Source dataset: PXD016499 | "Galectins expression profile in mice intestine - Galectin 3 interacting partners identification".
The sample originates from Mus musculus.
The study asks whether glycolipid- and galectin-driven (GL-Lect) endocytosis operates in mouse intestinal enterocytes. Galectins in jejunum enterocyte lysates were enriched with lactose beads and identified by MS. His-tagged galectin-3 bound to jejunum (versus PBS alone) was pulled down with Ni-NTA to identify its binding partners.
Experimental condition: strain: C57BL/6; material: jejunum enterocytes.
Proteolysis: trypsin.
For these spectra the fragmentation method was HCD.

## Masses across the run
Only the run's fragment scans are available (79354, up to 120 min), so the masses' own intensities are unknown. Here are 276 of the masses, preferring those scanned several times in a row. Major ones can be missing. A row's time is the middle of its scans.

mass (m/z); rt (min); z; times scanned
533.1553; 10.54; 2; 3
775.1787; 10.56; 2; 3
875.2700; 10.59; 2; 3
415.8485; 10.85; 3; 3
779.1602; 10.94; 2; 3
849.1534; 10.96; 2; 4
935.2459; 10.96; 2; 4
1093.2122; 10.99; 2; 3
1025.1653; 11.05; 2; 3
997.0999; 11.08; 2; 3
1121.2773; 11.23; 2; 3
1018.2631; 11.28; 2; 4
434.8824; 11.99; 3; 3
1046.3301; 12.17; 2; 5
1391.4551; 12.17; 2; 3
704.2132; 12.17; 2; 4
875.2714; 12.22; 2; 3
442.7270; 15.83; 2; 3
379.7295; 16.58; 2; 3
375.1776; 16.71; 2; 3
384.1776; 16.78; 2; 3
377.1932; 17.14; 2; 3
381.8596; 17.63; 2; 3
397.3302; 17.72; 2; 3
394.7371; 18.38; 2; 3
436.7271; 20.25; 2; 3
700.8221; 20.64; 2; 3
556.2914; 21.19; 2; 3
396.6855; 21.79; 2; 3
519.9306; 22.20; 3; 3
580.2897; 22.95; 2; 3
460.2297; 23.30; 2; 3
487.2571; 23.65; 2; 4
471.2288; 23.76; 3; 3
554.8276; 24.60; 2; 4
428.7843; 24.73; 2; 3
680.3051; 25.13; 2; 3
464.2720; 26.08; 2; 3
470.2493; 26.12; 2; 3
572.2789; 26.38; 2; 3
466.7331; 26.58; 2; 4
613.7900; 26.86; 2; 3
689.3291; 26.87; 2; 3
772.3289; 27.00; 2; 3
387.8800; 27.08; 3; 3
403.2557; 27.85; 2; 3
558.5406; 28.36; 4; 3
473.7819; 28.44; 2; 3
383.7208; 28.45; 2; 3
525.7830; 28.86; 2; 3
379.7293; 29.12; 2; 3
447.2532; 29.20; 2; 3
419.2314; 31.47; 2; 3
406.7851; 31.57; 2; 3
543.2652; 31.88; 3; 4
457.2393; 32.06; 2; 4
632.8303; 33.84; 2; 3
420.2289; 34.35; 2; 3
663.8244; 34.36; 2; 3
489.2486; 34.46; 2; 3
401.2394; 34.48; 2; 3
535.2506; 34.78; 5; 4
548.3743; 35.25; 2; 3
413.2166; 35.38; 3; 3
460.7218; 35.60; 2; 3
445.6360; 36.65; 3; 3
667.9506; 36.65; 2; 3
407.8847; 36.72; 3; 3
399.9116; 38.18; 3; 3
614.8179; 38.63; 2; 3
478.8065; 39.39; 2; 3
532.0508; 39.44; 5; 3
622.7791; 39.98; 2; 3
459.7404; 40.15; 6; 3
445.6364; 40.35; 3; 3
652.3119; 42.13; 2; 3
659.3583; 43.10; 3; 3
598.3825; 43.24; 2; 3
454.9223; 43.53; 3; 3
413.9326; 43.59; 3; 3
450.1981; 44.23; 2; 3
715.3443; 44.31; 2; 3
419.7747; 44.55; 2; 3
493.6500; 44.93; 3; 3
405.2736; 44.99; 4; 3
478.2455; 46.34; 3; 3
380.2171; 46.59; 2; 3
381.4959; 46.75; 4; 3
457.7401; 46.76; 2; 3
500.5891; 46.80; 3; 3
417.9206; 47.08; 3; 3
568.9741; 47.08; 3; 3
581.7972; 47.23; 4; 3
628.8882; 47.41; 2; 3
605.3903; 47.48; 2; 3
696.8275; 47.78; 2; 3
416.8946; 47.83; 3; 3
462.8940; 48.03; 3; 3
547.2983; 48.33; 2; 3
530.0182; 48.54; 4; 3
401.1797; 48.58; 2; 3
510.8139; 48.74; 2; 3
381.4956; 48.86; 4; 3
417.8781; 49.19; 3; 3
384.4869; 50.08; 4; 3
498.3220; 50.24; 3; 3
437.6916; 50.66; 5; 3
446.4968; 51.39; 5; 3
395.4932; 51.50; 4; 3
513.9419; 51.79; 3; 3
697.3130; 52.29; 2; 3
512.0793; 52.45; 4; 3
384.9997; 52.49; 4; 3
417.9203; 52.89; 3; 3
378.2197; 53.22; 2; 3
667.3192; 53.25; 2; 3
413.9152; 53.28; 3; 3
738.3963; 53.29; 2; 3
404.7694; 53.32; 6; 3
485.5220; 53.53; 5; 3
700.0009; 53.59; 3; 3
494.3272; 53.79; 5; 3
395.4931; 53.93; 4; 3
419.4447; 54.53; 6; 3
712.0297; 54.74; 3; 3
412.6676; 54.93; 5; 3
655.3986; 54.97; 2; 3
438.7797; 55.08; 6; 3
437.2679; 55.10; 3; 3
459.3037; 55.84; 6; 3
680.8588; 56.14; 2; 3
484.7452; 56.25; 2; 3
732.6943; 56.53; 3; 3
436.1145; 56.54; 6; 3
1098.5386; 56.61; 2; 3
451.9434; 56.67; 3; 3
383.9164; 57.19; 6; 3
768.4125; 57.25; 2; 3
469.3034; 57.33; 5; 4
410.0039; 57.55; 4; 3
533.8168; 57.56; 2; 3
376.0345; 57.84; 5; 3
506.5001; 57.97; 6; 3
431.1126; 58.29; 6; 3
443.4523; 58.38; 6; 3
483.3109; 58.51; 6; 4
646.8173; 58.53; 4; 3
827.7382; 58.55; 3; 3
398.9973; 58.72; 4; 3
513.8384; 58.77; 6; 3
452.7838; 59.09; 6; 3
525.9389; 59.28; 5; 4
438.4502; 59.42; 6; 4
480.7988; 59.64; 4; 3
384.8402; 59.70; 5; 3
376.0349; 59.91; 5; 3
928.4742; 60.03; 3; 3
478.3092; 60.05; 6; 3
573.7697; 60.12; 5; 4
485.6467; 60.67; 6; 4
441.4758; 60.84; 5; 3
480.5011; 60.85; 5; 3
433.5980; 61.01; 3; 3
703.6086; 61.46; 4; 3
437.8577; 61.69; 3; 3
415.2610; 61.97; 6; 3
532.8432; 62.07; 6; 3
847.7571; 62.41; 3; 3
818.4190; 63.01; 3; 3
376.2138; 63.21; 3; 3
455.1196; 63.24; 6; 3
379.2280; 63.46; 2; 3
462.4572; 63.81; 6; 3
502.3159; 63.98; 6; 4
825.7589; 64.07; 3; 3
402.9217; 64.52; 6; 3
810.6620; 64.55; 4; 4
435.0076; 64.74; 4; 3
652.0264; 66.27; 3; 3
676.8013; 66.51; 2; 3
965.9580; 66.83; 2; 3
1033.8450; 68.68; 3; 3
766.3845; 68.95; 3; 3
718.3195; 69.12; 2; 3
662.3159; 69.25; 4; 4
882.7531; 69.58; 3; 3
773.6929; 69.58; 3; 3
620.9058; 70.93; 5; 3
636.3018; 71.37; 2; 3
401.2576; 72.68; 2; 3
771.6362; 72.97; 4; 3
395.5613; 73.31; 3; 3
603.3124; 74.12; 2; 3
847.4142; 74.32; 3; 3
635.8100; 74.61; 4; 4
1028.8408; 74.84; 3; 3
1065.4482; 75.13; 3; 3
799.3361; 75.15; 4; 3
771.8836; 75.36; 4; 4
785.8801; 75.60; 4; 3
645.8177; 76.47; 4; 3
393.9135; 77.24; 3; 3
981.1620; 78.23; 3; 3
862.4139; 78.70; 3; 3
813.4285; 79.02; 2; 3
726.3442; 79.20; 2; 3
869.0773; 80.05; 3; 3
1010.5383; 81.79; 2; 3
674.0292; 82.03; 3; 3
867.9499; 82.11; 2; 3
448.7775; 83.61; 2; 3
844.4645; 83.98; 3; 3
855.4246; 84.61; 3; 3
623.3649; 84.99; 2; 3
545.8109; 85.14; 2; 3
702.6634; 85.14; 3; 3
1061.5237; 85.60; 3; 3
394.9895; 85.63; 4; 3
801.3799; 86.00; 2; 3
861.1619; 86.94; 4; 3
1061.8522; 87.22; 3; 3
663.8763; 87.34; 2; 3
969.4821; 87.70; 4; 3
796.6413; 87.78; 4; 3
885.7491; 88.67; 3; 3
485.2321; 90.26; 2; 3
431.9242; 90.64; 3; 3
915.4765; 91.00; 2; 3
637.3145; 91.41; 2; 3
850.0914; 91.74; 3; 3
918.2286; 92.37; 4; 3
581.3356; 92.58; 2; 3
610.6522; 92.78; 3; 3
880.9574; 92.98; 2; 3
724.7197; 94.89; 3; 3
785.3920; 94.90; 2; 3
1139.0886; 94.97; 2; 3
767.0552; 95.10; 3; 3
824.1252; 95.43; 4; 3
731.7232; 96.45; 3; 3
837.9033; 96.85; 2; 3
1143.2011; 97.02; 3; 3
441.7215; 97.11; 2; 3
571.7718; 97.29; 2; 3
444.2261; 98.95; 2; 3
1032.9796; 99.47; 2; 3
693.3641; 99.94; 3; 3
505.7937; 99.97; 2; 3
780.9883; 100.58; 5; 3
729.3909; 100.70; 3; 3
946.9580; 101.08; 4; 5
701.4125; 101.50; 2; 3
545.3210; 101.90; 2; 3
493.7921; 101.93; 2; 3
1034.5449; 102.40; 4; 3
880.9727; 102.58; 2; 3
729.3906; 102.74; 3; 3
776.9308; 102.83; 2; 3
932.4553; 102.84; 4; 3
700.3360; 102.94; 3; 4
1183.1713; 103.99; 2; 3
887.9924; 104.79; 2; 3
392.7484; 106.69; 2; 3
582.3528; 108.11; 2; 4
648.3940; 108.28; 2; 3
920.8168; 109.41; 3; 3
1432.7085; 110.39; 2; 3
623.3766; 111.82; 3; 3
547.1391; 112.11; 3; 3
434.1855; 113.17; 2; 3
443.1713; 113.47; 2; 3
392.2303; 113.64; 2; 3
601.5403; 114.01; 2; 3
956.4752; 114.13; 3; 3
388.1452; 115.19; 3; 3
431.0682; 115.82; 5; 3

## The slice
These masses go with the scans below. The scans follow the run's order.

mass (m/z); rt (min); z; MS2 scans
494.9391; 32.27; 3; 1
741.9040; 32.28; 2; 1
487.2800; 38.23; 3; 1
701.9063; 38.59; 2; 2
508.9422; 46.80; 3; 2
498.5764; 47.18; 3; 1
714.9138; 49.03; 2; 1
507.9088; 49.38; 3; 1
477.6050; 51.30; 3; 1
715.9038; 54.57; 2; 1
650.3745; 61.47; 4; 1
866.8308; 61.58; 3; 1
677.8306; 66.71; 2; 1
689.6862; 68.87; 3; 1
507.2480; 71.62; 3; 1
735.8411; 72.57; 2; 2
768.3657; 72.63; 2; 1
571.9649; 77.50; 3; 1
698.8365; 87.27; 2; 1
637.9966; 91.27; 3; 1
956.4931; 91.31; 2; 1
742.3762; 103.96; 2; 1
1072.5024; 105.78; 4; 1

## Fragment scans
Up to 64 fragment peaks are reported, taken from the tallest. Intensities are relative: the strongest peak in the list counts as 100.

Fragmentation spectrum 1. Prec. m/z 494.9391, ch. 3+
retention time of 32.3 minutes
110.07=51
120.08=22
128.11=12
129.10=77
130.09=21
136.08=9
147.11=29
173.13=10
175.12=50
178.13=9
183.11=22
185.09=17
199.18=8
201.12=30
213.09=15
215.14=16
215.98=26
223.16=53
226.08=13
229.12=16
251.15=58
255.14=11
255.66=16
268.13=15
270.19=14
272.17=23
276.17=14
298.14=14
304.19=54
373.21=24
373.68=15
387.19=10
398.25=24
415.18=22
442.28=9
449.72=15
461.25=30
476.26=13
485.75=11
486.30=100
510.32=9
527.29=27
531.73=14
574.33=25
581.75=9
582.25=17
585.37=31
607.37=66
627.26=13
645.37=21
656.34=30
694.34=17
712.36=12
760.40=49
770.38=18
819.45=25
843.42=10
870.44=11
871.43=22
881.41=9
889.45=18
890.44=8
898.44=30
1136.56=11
Rank 1: RLQEENQVITPR - 99%
Fragment annotation: 175.12: y1, 272.17: y2, 486.30: y4, 585.37: y5, 270.19: b2, 398.25: b3, 527.29: b4, 656.34: b5, 770.38: b6, 898.44: b7, 449.72: b7^2, 255.14: y2-NH3, 881.41: b7-NH3, 870.44: a7

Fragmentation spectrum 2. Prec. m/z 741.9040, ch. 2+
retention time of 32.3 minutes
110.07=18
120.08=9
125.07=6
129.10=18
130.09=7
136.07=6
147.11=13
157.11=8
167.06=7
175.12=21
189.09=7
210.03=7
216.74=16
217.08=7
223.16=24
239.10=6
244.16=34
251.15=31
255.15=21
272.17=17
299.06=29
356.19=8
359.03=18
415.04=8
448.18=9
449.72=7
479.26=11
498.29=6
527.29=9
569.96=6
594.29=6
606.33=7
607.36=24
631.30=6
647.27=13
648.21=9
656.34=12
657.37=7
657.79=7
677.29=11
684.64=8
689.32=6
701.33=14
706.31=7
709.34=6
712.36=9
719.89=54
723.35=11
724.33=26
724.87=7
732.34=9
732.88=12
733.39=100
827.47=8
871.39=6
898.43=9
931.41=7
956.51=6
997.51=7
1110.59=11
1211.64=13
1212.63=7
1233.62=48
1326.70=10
Same neutral mass as scan 1, in a different charge state and at about the same time. Shared peaks include scan 1's b4, b5, b7, b7^2, y1 and y2.
Rank 1: RLQEENQVITPR - 99%
Fragment annotation: 175.12: y1, 272.17: y2, 827.47: y7, 956.51: y8, 1326.70: y11, 527.29: b4, 656.34: b5, 898.43: b7, 449.72: b7^2, 997.51: b8, 1110.59: b9, 1211.64: b10, 157.11: y1-H2O, 255.15: y2-NH3, 356.19: y3-NH3, 733.39: p-NH3^2

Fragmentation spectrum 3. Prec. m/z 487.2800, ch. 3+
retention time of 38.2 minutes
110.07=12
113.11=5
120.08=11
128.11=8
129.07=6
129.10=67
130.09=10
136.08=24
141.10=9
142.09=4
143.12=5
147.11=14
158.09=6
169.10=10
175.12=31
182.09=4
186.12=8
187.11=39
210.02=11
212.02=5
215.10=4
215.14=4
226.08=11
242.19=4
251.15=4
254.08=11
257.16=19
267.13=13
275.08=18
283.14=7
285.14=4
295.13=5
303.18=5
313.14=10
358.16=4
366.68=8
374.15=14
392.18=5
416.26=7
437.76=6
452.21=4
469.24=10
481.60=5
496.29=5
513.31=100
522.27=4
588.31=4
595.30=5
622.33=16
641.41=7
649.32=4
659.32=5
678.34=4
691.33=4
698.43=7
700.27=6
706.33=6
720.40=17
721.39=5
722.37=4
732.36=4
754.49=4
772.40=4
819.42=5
Rank 1: KE(+57.02)DLYLKPIQR - 25%; alternatively KED(+57.02)LYLKPIQR - 20%; alternatively (+57.02)-KEDLYLKPIQR - 10%; alternatively K(+57.02)EDLYLKPIQR - 10%
Localization is not certain.
Fragment annotation for the first candidate: 175.12: y1, 303.18: y2, 416.26: y3, 513.31: y4, 257.16: y4^2, 641.41: y5, 754.49: y6, 706.33: b5, 819.42: b6, 158.09: y1-NH3, 496.29: y4-NH3, 678.34: a5, 481.60: p-NH3^3, 392.18: internal-DLY, 136.08: immonium Y

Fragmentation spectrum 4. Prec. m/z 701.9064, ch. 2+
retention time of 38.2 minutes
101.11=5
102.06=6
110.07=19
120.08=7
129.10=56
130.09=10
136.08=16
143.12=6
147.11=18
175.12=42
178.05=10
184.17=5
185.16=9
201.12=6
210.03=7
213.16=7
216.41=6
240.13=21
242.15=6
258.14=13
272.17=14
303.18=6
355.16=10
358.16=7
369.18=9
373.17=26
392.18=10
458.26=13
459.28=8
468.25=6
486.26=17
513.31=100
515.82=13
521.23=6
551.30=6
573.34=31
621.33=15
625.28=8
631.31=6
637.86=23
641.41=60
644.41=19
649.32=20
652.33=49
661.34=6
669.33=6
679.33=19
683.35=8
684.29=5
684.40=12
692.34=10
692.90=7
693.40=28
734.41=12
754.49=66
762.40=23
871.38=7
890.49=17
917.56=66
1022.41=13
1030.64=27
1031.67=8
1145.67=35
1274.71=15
Rank 1: KEDLYLKPIQR - 99%
Fragment annotation: 175.12: y1, 303.18: y2, 513.31: y4, 641.41: y5, 754.49: y6, 917.56: y7, 459.28: y7^2, 1030.64: y8, 515.82: y8^2, 1145.67: y9, 573.34: y9^2, 1274.71: y10, 637.86: y10^2, 258.14: b2, 373.17: b3, 486.26: b4, 649.32: b5, 762.40: b6, 890.49: b7, 240.13: b2-H2O, 355.16: b3-H2O, 468.25: b4-H2O, 631.31: b5-H2O, 101.11: a1, 458.26: a4, 621.33: a5, 734.41: a6, 692.90: p-H2O^2, 242.15: internal-IQ, 358.16: internal-EDL, 392.18: internal-DLY, 102.06: immonium E, 136.08: immonium Y

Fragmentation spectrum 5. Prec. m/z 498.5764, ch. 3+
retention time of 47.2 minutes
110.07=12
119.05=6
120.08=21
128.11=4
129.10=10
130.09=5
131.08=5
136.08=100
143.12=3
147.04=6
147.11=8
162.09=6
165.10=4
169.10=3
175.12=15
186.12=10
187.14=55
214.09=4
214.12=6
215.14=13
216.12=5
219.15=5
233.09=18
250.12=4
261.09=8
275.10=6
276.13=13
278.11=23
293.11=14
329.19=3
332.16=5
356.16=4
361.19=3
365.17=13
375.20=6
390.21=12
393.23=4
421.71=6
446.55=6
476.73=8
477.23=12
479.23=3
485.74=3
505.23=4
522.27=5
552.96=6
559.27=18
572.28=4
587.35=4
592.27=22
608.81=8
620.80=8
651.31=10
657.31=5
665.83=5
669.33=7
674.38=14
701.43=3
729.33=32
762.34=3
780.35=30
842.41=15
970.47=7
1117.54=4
Rank 1: YNVFQIHSDSQR - 99%
Fragment annotation: 175.12: y1, 390.21: y3, 505.23: y4, 592.27: y5, 729.33: y6, 365.17: y6^2, 842.41: y7, 421.71: y7^2, 970.47: y8, 485.74: y8^2, 1117.54: y9, 559.27: y9^2, 608.81: y10^2, 665.83: y11^2, 278.11: b2, 356.16: y6-H2O^2, 476.73: y8-H2O^2, 477.23: y8-NH3^2, 657.31: y11-NH3^2, 261.09: b2-NH3, 250.12: a2, 186.12: internal-NV-CO, 214.12: internal-NV, 276.13: internal-FQ, 361.19: internal-NVF, 375.20: internal-VFQ, 110.07: immonium H, 120.08: immonium F, 136.08: immonium Y
Apparently also in the isolation window: TLEEEFAR [z=2] - 215.14: b2, 393.23: y3, 522.27: y4, 651.31: y5, 780.35: y6

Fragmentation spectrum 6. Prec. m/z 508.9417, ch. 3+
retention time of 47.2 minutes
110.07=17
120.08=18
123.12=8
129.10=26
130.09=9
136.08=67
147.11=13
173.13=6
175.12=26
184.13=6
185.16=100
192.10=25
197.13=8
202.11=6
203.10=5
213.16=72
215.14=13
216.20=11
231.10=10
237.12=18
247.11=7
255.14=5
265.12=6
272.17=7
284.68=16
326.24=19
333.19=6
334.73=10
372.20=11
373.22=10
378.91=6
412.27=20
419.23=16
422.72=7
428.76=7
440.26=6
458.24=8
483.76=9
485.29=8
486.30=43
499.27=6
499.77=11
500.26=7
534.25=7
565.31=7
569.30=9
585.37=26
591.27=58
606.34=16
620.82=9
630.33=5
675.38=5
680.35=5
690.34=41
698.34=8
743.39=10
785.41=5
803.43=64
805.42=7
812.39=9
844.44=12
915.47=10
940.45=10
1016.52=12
Against scan 1, this peptide measures about 42.01 Da heavier. The peaks in common include scan 1's y1, y2, y4 and y5. Shifted by that mass: that scan's b3 to 440.26, b4 to 569.30, b5 to 698.34, b6 to 812.39, b7 to 940.45.
Rank 1: (+42.01)-RLQEENQVITPR - 70%
Fragment annotation: 175.12: y1, 272.17: y2, 373.22: y3, 486.30: y4, 585.37: y5, 440.26: b3, 569.30: b4, 698.34: b5, 812.39: b6, 940.45: b7, 255.14: y2-NH3

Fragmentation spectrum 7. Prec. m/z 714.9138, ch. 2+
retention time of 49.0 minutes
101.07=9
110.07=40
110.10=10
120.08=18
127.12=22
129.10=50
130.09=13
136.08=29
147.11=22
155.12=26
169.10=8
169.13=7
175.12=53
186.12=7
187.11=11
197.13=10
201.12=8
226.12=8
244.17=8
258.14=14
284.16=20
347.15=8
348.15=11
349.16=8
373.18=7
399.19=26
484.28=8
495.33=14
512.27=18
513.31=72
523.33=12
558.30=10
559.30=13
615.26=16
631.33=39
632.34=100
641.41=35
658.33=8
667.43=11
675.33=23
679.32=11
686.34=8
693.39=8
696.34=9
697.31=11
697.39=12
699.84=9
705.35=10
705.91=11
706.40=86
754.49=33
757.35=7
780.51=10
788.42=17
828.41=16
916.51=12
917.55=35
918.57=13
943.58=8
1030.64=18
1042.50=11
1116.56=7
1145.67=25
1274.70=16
Compared with scan 4, this peptide measures about 26.01 Da heavier. The peaks in common include that scan's y1, y4, y5, y6, y7, y8, y9 and y10. Shifted by that mass: scan 4's b2 to 284.16, b3 to 399.19, b4 to 512.27, b5 to 675.33, b6 to 788.42.
Rank 1: (+26.02)-KEDLYLKPIQR - 80%
Fragment annotation: 175.12: y1, 513.31: y4, 641.41: y5, 754.49: y6, 917.55: y7, 1030.64: y8, 1145.67: y9, 1274.70: y10, 155.12: b1, 284.16: b2, 399.19: b3, 512.27: b4, 675.33: b5, 788.42: b6, 916.51: b7, 127.12: a1, 484.28: a4, 705.91: p-H2O^2, 706.40: p-NH3^2, 101.07: immonium Q, 136.08: immonium Y

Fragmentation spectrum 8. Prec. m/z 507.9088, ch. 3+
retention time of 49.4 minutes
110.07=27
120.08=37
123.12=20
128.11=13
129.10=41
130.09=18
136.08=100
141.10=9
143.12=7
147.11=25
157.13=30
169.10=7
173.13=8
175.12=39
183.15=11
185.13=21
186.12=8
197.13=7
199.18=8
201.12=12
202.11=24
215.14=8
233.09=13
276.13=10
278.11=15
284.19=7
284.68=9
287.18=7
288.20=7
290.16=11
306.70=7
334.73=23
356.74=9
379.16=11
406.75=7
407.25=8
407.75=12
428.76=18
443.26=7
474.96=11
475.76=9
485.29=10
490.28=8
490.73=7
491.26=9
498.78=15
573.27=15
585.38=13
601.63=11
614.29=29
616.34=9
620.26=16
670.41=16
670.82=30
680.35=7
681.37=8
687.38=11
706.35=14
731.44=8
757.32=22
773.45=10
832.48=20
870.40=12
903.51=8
Rank 1: YNVFQIHSDS(+27.99)QR - 45%; alternatively YNVFQIHS(+27.99)DSQR - 45%
Localization is not certain.
Fragment annotation for the first candidate: 175.12: y1, 620.26: y5, 757.32: y6, 379.16: y6^2, 870.40: y7, 573.27: y9^2, 278.11: b2, 490.73: y8-H2O^2, 614.29: y10-NH3^2, 670.82: y11-H2O^2, 110.07: immonium H, 120.08: immonium F, 136.08: immonium Y

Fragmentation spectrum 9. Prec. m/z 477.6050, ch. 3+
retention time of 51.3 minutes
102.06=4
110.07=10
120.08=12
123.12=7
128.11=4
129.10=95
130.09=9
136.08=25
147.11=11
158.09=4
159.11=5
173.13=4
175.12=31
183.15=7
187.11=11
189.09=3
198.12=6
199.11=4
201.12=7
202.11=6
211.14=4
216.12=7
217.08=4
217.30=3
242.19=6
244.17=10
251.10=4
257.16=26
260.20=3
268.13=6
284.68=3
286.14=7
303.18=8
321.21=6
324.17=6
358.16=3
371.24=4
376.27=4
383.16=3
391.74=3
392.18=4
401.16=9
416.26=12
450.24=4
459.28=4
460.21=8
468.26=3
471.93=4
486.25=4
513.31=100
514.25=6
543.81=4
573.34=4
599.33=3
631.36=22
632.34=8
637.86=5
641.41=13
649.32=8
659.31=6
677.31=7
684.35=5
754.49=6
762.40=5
Relative to scan 4, this peptide measures about 27.99 Da heavier. Shared peaks include scan 4's y1, y2, y4, y5, y6, y7^2, y9^2 and y10^2. Moved by the same mass: that scan's b2 to 286.14, b3 to 401.16, b4 to 514.25, b5 to 677.31.
Rank 1: (+27.99)-KEDLYLKPIQR - 75%
Fragment annotation: 175.12: y1, 303.18: y2, 416.26: y3, 513.31: y4, 257.16: y4^2, 641.41: y5, 321.21: y5^2, 754.49: y6, 459.28: y7^2, 573.34: y9^2, 637.86: y10^2, 286.14: b2, 401.16: b3, 514.25: b4, 677.31: b5, 158.09: y1-NH3, 268.13: b2-H2O, 383.16: b3-H2O, 659.31: b5-H2O, 129.10: a1, 486.25: a4, 649.32: a5, 471.93: p-NH3^3, 183.15: internal-PI-CO, 211.14: internal-PI, 242.19: internal-LK, 358.16: internal-EDL, 392.18: internal-DLY, 102.06: immonium E, 136.08: immonium Y

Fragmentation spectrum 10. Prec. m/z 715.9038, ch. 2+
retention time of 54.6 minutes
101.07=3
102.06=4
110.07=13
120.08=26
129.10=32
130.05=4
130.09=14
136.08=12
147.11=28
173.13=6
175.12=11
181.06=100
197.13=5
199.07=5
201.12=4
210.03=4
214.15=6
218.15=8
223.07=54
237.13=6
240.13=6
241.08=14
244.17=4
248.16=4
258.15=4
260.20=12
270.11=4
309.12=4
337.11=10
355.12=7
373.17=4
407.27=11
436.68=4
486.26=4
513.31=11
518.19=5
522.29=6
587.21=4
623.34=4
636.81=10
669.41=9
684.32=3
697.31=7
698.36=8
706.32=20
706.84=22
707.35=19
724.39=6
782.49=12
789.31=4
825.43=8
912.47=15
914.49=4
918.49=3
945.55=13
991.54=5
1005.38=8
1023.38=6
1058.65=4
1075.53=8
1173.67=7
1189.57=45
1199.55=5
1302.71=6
Rank 1: KEDLYLK(+27.99)PIQR - 40%
Fragment annotation: 175.12: y1, 513.31: y4, 669.41: y5, 782.49: y6, 945.55: y7, 1058.65: y8, 1173.67: y9, 1302.71: y10, 258.15: b2, 373.17: b3, 486.26: b4, 918.49: b7, 240.13: b2-H2O, 101.07: immonium Q, 102.06: immonium E, 136.08: immonium Y

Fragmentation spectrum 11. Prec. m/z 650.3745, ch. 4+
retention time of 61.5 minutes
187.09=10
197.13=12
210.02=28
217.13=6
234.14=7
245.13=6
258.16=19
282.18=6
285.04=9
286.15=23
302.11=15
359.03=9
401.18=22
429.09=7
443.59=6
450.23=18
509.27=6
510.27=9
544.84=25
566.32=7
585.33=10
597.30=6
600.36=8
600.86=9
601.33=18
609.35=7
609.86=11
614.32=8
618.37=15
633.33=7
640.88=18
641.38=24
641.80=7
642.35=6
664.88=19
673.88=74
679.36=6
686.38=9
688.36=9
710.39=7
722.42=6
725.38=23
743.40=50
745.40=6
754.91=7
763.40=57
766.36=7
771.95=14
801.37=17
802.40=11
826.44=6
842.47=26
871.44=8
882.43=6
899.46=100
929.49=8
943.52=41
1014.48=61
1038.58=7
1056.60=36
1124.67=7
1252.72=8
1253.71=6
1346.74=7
Rank 1: FPAIHKPIAVGSQPVLTVGTTHISK - 99%
Fragment annotation: 234.14: y2, 585.33: y5, 686.38: y6, 743.40: y7, 842.47: y8, 943.52: y9, 1056.60: y10, 1252.72: y12, 245.13: b2, 566.32: b5, 609.86: b12^2, 1346.74: b13, 673.88: b13^2, 722.42: b14^2, 771.95: b15^2, 725.38: y7-H2O, 1038.58: y10-H2O, 600.86: b12-H2O^2, 601.33: b12-NH3^2, 664.88: b13-H2O^2, 217.13: a2, 282.18: internal-PAI

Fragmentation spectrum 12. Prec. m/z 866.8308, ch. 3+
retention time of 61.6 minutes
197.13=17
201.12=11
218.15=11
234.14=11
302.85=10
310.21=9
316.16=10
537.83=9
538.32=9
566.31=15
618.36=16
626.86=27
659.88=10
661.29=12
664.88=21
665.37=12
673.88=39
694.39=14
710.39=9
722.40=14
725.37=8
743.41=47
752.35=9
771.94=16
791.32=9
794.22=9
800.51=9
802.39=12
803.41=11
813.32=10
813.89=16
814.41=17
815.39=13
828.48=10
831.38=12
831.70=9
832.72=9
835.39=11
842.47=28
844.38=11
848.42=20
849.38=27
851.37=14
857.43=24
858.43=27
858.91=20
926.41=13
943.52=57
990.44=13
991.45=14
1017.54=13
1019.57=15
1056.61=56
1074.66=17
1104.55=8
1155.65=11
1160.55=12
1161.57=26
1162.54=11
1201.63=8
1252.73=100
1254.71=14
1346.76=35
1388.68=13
The same neutral mass as scan 11, in a different charge state and at about the same time. Recurring here: scan 11's b14^2, b15^2, y2, y7, y8, y9, y10 and y12.
Rank 1: FPAIHKPIAVGSQPVLTVGTTHISK - 90%
Fragment annotation: 234.14: y2, 743.41: y7, 842.47: y8, 943.52: y9, 1056.61: y10, 1155.65: y11, 1252.73: y12, 626.86: y12^2, 316.16: b3, 566.31: b5, 694.39: b6, 1074.66: b10, 537.83: b10^2, 1346.76: b13, 673.88: b13^2, 722.40: b14^2, 771.94: b15^2, 828.48: b16^2, 618.36: y12-NH3^2, 664.88: b13-H2O^2, 665.37: b13-NH3^2, 197.13: internal-PV, 201.12: internal-TV, 310.21: internal-PVL, 538.32: b10^2 isotope

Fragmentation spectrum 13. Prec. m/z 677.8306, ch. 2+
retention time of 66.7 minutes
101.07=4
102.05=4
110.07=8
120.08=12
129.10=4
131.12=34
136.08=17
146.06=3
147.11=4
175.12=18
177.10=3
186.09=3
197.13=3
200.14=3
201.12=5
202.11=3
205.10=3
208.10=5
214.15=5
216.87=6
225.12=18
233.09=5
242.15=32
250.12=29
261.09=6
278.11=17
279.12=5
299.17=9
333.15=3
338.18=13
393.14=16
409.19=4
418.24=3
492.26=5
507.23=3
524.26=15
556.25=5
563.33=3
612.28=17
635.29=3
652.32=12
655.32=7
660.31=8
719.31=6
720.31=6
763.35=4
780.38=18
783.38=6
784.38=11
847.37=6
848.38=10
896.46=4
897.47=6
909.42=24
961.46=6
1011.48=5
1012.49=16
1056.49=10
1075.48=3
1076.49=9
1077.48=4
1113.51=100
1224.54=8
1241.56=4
Rank 1: LQGFEQQWYR - 99%
Fragment annotation: 175.12: y1, 338.18: y2, 524.26: y3, 652.32: y4, 780.38: y5, 909.42: y6, 1056.49: y7, 1113.51: y8, 242.15: b2, 299.17: b3, 507.23: y3-NH3, 635.29: y4-NH3, 763.35: y5-NH3, 1224.54: y9-NH3, 612.28: y9-H2O^2, 225.12: b2-NH3, 214.15: a2, 177.10: internal-GF-CO, 186.09: internal-QG, 205.10: internal-GF, 333.15: internal-QGF, 101.07: immonium Q, 102.05: immonium E, 120.08: immonium F, 136.08: immonium Y
Apparently also in the isolation window: NYDIQYFSM(+15.99)R [z=2] - 278.11: b2, 393.14: b3, 409.19: y3, 556.25: y4, 719.31: y5, 847.37: y6

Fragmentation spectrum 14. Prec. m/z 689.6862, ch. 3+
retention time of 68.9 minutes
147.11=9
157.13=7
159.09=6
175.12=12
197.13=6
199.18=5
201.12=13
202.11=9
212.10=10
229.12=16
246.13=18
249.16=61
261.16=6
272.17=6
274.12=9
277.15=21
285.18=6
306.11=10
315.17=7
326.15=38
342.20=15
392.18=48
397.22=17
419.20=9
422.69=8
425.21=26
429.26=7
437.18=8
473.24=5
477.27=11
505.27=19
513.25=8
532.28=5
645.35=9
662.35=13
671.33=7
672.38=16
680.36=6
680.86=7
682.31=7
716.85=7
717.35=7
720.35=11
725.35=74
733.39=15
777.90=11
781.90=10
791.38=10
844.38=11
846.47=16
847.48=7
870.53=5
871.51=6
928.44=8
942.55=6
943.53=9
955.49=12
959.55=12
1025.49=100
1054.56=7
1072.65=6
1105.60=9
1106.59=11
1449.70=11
Rank 1: YIDLIPNNVPHAATC(+57.02)NVR - 99%
Fragment annotation: 175.12: y1, 720.35: y6, 791.38: y7, 928.44: y8, 1025.49: y9, 513.25: y9^2, 1449.70: y13, 725.35: y13^2, 781.90: y14^2, 277.15: b2, 392.18: b3, 505.27: b4, 716.85: y13-NH3^2, 249.16: a2, 477.27: a4, 197.13: internal-VP, 201.12: internal-ID-CO, 212.10: internal-PN, 229.12: internal-ID, 326.15: internal-PNN, 342.20: internal-IDL, 425.21: internal-PNNV, 717.35: y13-NH3^2 isotope

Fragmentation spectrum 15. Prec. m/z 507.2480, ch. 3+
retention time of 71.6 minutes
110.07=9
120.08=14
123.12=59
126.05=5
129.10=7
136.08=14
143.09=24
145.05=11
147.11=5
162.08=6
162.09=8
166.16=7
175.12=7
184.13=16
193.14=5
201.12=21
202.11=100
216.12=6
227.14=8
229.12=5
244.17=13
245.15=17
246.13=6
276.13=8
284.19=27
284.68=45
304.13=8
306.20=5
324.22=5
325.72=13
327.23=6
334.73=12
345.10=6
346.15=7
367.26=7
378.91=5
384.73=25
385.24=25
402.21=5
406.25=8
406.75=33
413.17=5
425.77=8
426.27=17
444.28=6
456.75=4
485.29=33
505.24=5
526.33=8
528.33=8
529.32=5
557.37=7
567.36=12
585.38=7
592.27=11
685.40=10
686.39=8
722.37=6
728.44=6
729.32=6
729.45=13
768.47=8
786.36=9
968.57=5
Rank 1: (+26.02)-YNVFQIHSDSQR - 35%
Fragment annotation: 175.12: y1, 505.24: y4, 592.27: y5, 729.32: y6, 304.13: b2, 162.09: a1, 276.13: a2, 110.07: immonium H, 120.08: immonium F, 136.08: immonium Y

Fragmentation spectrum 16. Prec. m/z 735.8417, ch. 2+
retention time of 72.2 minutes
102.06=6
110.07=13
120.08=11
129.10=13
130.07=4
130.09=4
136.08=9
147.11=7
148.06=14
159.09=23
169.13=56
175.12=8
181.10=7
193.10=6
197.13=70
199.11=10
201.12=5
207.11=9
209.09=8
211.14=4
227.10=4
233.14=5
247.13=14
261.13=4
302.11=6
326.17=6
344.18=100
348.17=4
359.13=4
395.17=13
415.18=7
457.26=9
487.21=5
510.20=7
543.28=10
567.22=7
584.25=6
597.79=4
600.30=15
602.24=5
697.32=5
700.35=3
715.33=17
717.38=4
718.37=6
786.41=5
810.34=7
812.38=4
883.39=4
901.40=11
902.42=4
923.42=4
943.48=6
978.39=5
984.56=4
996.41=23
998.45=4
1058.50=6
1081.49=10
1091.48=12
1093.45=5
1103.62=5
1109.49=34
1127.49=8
Rank 1: EPWDGKDGELPVE - 99%
Fragment annotation: 148.06: y1, 247.13: y2, 344.18: y3, 457.26: y4, 943.48: y9, 1058.50: y10, 227.10: b2, 1127.49: b10, 326.17: y3-H2O, 209.09: b2-H2O, 395.17: b3-H2O, 510.20: b4-H2O, 567.22: b5-H2O, 810.34: b7-H2O, 996.41: b9-H2O, 1109.49: b10-H2O, 102.06: a1, 199.11: a2, 169.13: internal-PV-CO, 197.13: internal-PV, 211.14: internal-LP, 359.13: internal-WDG, 415.18: internal-DGEL, 159.09: immonium W

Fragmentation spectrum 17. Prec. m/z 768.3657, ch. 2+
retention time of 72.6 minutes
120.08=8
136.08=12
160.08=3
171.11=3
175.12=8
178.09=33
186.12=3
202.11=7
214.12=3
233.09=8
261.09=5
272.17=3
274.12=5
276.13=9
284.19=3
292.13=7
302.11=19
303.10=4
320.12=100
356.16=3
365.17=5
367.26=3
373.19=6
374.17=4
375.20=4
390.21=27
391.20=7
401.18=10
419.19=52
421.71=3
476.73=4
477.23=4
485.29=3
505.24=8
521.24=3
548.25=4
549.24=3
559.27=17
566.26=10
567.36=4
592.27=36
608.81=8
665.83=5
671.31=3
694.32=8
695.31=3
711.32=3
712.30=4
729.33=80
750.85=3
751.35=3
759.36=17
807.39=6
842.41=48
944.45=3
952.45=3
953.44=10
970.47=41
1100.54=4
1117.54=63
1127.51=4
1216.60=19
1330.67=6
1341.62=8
Against scan 5, the neutral mass is about 42.01 Da heavier. Shared peaks include that scan's y6^2, y7, y7^2, y8, y9, y9^2, y10^2 and y11^2. Shifted by that mass: that scan's b2 to 320.12.
Rank 1: (+42.01)-YNVFQIHSDSQR - 75%
Fragment annotation: 175.12: y1, 390.21: y3, 505.24: y4, 592.27: y5, 729.33: y6, 365.17: y6^2, 842.41: y7, 421.71: y7^2, 970.47: y8, 1117.54: y9, 559.27: y9^2, 1216.60: y10, 608.81: y10^2, 665.83: y11^2, 320.12: b2, 419.19: b3, 566.26: b4, 694.32: b5, 373.19: y3-NH3, 711.32: y6-H2O, 712.30: y6-NH3, 356.16: y6-H2O^2, 952.45: y8-H2O, 953.44: y8-NH3, 476.73: y8-H2O^2, 477.23: y8-NH3^2, 302.11: b2-H2O, 303.10: b2-NH3, 401.18: b3-H2O, 548.25: b4-H2O, 549.24: b4-NH3, 178.09: a1, 292.13: a2, 391.20: a3, 759.36: p-H2O^2, 186.12: internal-NV-CO, 214.12: internal-NV, 276.13: internal-FQ, 375.20: internal-VFQ, 120.08: immonium F, 136.08: immonium Y

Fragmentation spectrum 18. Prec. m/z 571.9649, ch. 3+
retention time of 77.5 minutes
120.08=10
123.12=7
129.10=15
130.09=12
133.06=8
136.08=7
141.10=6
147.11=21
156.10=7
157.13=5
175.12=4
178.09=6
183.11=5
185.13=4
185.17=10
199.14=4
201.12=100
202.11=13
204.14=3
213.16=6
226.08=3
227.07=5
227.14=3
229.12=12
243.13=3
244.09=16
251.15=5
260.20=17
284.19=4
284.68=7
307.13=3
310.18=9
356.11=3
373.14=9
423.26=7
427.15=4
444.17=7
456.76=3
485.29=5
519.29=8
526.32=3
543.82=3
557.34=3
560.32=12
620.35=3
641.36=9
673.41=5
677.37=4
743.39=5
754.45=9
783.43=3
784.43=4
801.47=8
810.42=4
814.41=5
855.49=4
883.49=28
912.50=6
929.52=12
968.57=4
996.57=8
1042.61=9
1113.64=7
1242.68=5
Rank 1: DIDQEALQQIHLYK - 99%
Fragment annotation: 147.11: y1, 310.18: y2, 423.26: y3, 560.32: y4, 673.41: y5, 801.47: y6, 929.52: y7, 1042.61: y8, 1113.64: y9, 1242.68: y10, 743.39: y12^2, 229.12: b2, 129.10: y1-H2O, 130.09: y1-NH3, 784.43: y6-NH3, 912.50: y7-NH3, 456.76: y7-NH3^2, 677.37: y11-NH3^2, 201.12: a2, 157.13: internal-AL-CO, 185.13: internal-AL, 244.09: internal-DQ, 251.15: internal-IH, 373.14: internal-DQE, 444.17: internal-DQEA, 136.08: immonium Y

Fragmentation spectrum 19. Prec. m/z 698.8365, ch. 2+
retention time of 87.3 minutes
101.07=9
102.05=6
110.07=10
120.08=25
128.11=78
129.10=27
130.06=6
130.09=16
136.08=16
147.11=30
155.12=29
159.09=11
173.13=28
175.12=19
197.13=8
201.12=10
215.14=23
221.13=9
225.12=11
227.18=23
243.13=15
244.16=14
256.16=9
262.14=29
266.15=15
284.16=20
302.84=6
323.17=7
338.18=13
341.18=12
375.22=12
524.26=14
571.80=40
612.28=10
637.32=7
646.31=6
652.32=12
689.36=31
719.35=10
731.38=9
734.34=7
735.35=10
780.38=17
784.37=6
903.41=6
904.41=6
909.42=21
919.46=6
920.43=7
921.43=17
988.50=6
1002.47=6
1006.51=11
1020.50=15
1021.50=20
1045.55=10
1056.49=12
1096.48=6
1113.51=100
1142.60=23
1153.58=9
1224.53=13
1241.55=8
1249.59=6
Compared with scan 13, the neutral mass is about 42.01 Da heavier. The peaks in common include scan 13's y1, y2, y3, y4, y5, y6, y7 and y8. Shifted by that mass: scan 13's b2 to 284.16, b3 to 341.18.
Rank 1: (+42.01)-LQGFEQQWYR - 80%
Fragment annotation: 175.12: y1, 338.18: y2, 524.26: y3, 652.32: y4, 780.38: y5, 909.42: y6, 1056.49: y7, 1113.51: y8, 284.16: b2, 341.18: b3, 1096.48: y8-NH3, 1224.53: y9-NH3, 612.28: y9-H2O^2, 266.15: b2-H2O, 323.17: b3-H2O, 128.11: a1, 256.16: a2, 101.07: immonium Q, 102.05: immonium E, 120.08: immonium F, 136.08: immonium Y, 159.09: immonium W

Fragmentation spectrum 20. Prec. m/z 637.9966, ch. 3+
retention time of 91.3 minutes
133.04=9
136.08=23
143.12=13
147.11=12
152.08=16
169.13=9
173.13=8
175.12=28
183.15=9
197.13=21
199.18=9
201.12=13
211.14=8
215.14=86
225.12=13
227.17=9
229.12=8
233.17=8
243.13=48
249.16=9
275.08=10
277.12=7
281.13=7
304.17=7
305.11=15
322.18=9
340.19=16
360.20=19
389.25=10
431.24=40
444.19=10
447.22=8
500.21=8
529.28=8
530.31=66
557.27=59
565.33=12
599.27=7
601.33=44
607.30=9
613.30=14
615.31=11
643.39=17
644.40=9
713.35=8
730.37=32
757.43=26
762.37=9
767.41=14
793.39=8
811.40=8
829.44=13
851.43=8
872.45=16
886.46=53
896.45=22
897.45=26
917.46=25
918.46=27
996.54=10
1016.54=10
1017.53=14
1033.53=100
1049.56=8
Rank 1: (+42.01)-HTYLPLEVC(+57.02)NIVAGQR - 85%
Fragment annotation: 175.12: y1, 360.20: y3, 431.24: y4, 530.31: y5, 643.39: y6, 757.43: y7, 917.46: y8, 1016.54: y9, 281.13: b2, 444.19: b3, 557.27: b4, 767.41: b6, 896.45: b7, 152.08: a1, 529.28: a4, 340.19: internal-PLE, 133.04: immonium C(cam), 136.08: immonium Y, 918.46: y8 isotope

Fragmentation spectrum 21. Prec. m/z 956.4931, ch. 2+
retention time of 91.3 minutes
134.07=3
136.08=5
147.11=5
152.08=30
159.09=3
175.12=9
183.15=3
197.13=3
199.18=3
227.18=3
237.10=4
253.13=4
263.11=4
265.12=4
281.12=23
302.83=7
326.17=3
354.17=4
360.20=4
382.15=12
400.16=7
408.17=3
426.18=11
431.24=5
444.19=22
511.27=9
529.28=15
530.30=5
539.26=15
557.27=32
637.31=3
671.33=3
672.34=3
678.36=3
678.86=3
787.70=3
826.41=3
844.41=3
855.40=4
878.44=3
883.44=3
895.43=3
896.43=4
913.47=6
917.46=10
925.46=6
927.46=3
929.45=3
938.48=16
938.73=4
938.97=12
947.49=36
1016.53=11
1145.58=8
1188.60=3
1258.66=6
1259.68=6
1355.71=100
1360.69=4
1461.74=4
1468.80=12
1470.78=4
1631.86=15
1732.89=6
Same neutral mass as scan 20, at another charge and at about the same time. Shared peaks include scan 20's b3, b4, y1, y3, y4, y5, y8 and y9.
Rank 1: (+42.01)-HTYLPLEVC(+57.02)NIVAGQR - 85%
Fragment annotation: 175.12: y1, 360.20: y3, 431.24: y4, 530.30: y5, 917.46: y8, 1016.53: y9, 1145.58: y10, 1258.66: y11, 1355.71: y12, 678.36: y12^2, 1468.80: y13, 1631.86: y14, 281.12: b2, 444.19: b3, 557.27: b4, 263.11: b2-H2O, 426.18: b3-H2O, 539.26: b4-H2O, 878.44: b7-H2O, 152.08: a1, 253.13: a2, 529.28: a4, 947.49: p-H2O^2, 265.12: internal-TY, 136.08: immonium Y, 678.86: y12^2 isotope, 1259.68: y11 isotope

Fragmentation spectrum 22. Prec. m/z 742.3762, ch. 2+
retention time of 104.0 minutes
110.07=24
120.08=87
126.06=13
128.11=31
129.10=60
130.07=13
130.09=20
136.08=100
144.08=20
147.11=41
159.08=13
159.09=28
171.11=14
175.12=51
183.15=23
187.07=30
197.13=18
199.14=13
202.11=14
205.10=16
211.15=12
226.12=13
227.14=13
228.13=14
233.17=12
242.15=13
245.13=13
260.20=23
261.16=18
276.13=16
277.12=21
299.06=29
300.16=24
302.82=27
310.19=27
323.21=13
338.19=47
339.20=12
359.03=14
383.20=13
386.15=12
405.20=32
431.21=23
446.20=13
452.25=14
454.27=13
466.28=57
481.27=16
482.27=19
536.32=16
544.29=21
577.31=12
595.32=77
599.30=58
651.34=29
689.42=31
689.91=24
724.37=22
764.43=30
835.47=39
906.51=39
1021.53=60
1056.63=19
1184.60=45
Rank 1: GEIYDAAIDLFTR - 99%
Fragment annotation: 175.12: y1, 536.32: y4, 651.34: y5, 764.43: y6, 835.47: y7, 906.51: y8, 1021.53: y9, 1184.60: y10, 187.07: b2, 300.16: b3, 159.08: a2, 120.08: immonium F, 136.08: immonium Y

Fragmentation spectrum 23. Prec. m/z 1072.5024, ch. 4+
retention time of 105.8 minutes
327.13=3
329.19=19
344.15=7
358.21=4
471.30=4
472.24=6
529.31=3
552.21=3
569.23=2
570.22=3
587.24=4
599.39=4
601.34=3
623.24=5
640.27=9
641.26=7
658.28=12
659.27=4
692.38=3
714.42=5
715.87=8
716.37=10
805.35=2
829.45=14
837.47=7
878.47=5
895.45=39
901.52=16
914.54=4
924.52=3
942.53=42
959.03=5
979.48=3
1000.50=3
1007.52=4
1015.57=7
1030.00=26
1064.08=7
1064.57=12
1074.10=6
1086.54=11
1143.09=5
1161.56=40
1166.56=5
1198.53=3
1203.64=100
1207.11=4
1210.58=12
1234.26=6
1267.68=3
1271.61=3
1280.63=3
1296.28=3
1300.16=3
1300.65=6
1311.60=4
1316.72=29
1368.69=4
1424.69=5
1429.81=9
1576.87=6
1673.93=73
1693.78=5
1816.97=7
Rank 1: (+42.01)-SNTGGQAFPQC(+57.02)VFDHWQILPGDPFDNSSRPSQVVAETR - 25%
Fragment annotation: 715.87: y13^2, 895.45: y16^2, 1030.00: y19^2, 1086.54: y20^2, 1143.09: y21^2, 1207.11: y22^2, 1300.16: y23^2, 1368.69: y24^2, 1161.56: y30^3, 1210.58: y31^3, 1234.26: y32^3, 587.24: b6, 658.28: b7, 805.35: b8, 327.13: b3-H2O, 569.23: b6-H2O, 570.22: b6-NH3, 640.27: b7-H2O, 641.26: b7-NH3, 716.37: y13^2 isotope, 1300.65: y23^2 isotope

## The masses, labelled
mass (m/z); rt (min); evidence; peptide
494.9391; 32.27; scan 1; RLQEENQVITPR
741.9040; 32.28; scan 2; RLQEENQVITPR
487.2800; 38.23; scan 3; KE(+57.02)DLYLKPIQR (only a guess)
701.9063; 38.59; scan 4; KEDLYLKPIQR
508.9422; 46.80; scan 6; (+42.01)-RLQEENQVITPR (uncertain)
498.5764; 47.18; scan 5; YNVFQIHSDSQR
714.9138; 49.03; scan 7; (+26.02)-KEDLYLKPIQR (uncertain)
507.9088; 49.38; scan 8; YNVFQIHSDS(+27.99)QR (site uncertain)
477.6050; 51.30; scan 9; (+27.99)-KEDLYLKPIQR (uncertain)
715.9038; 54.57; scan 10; KEDLYLK(+27.99)PIQR (only a guess)
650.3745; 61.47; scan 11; FPAIHKPIAVGSQPVLTVGTTHISK
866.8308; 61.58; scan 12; FPAIHKPIAVGSQPVLTVGTTHISK
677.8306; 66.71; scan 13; LQGFEQQWYR
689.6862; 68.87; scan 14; YIDLIPNNVPHAATC(+57.02)NVR
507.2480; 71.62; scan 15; (+26.02)-YNVFQIHSDSQR (only a guess)
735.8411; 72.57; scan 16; EPWDGKDGELPVE
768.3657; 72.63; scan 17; (+42.01)-YNVFQIHSDSQR (uncertain)
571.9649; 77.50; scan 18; DIDQEALQQIHLYK
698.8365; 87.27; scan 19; (+42.01)-LQGFEQQWYR (uncertain)
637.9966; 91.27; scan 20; (+42.01)-HTYLPLEVC(+57.02)NIVAGQR
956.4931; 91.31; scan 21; (+42.01)-HTYLPLEVC(+57.02)NIVAGQR
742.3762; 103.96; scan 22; GEIYDAAIDLFTR
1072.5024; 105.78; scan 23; (+42.01)-SNTGGQAFPQC(+57.02)VFDHWQILPGDPFDNSSRPSQVVAETR (only a guess)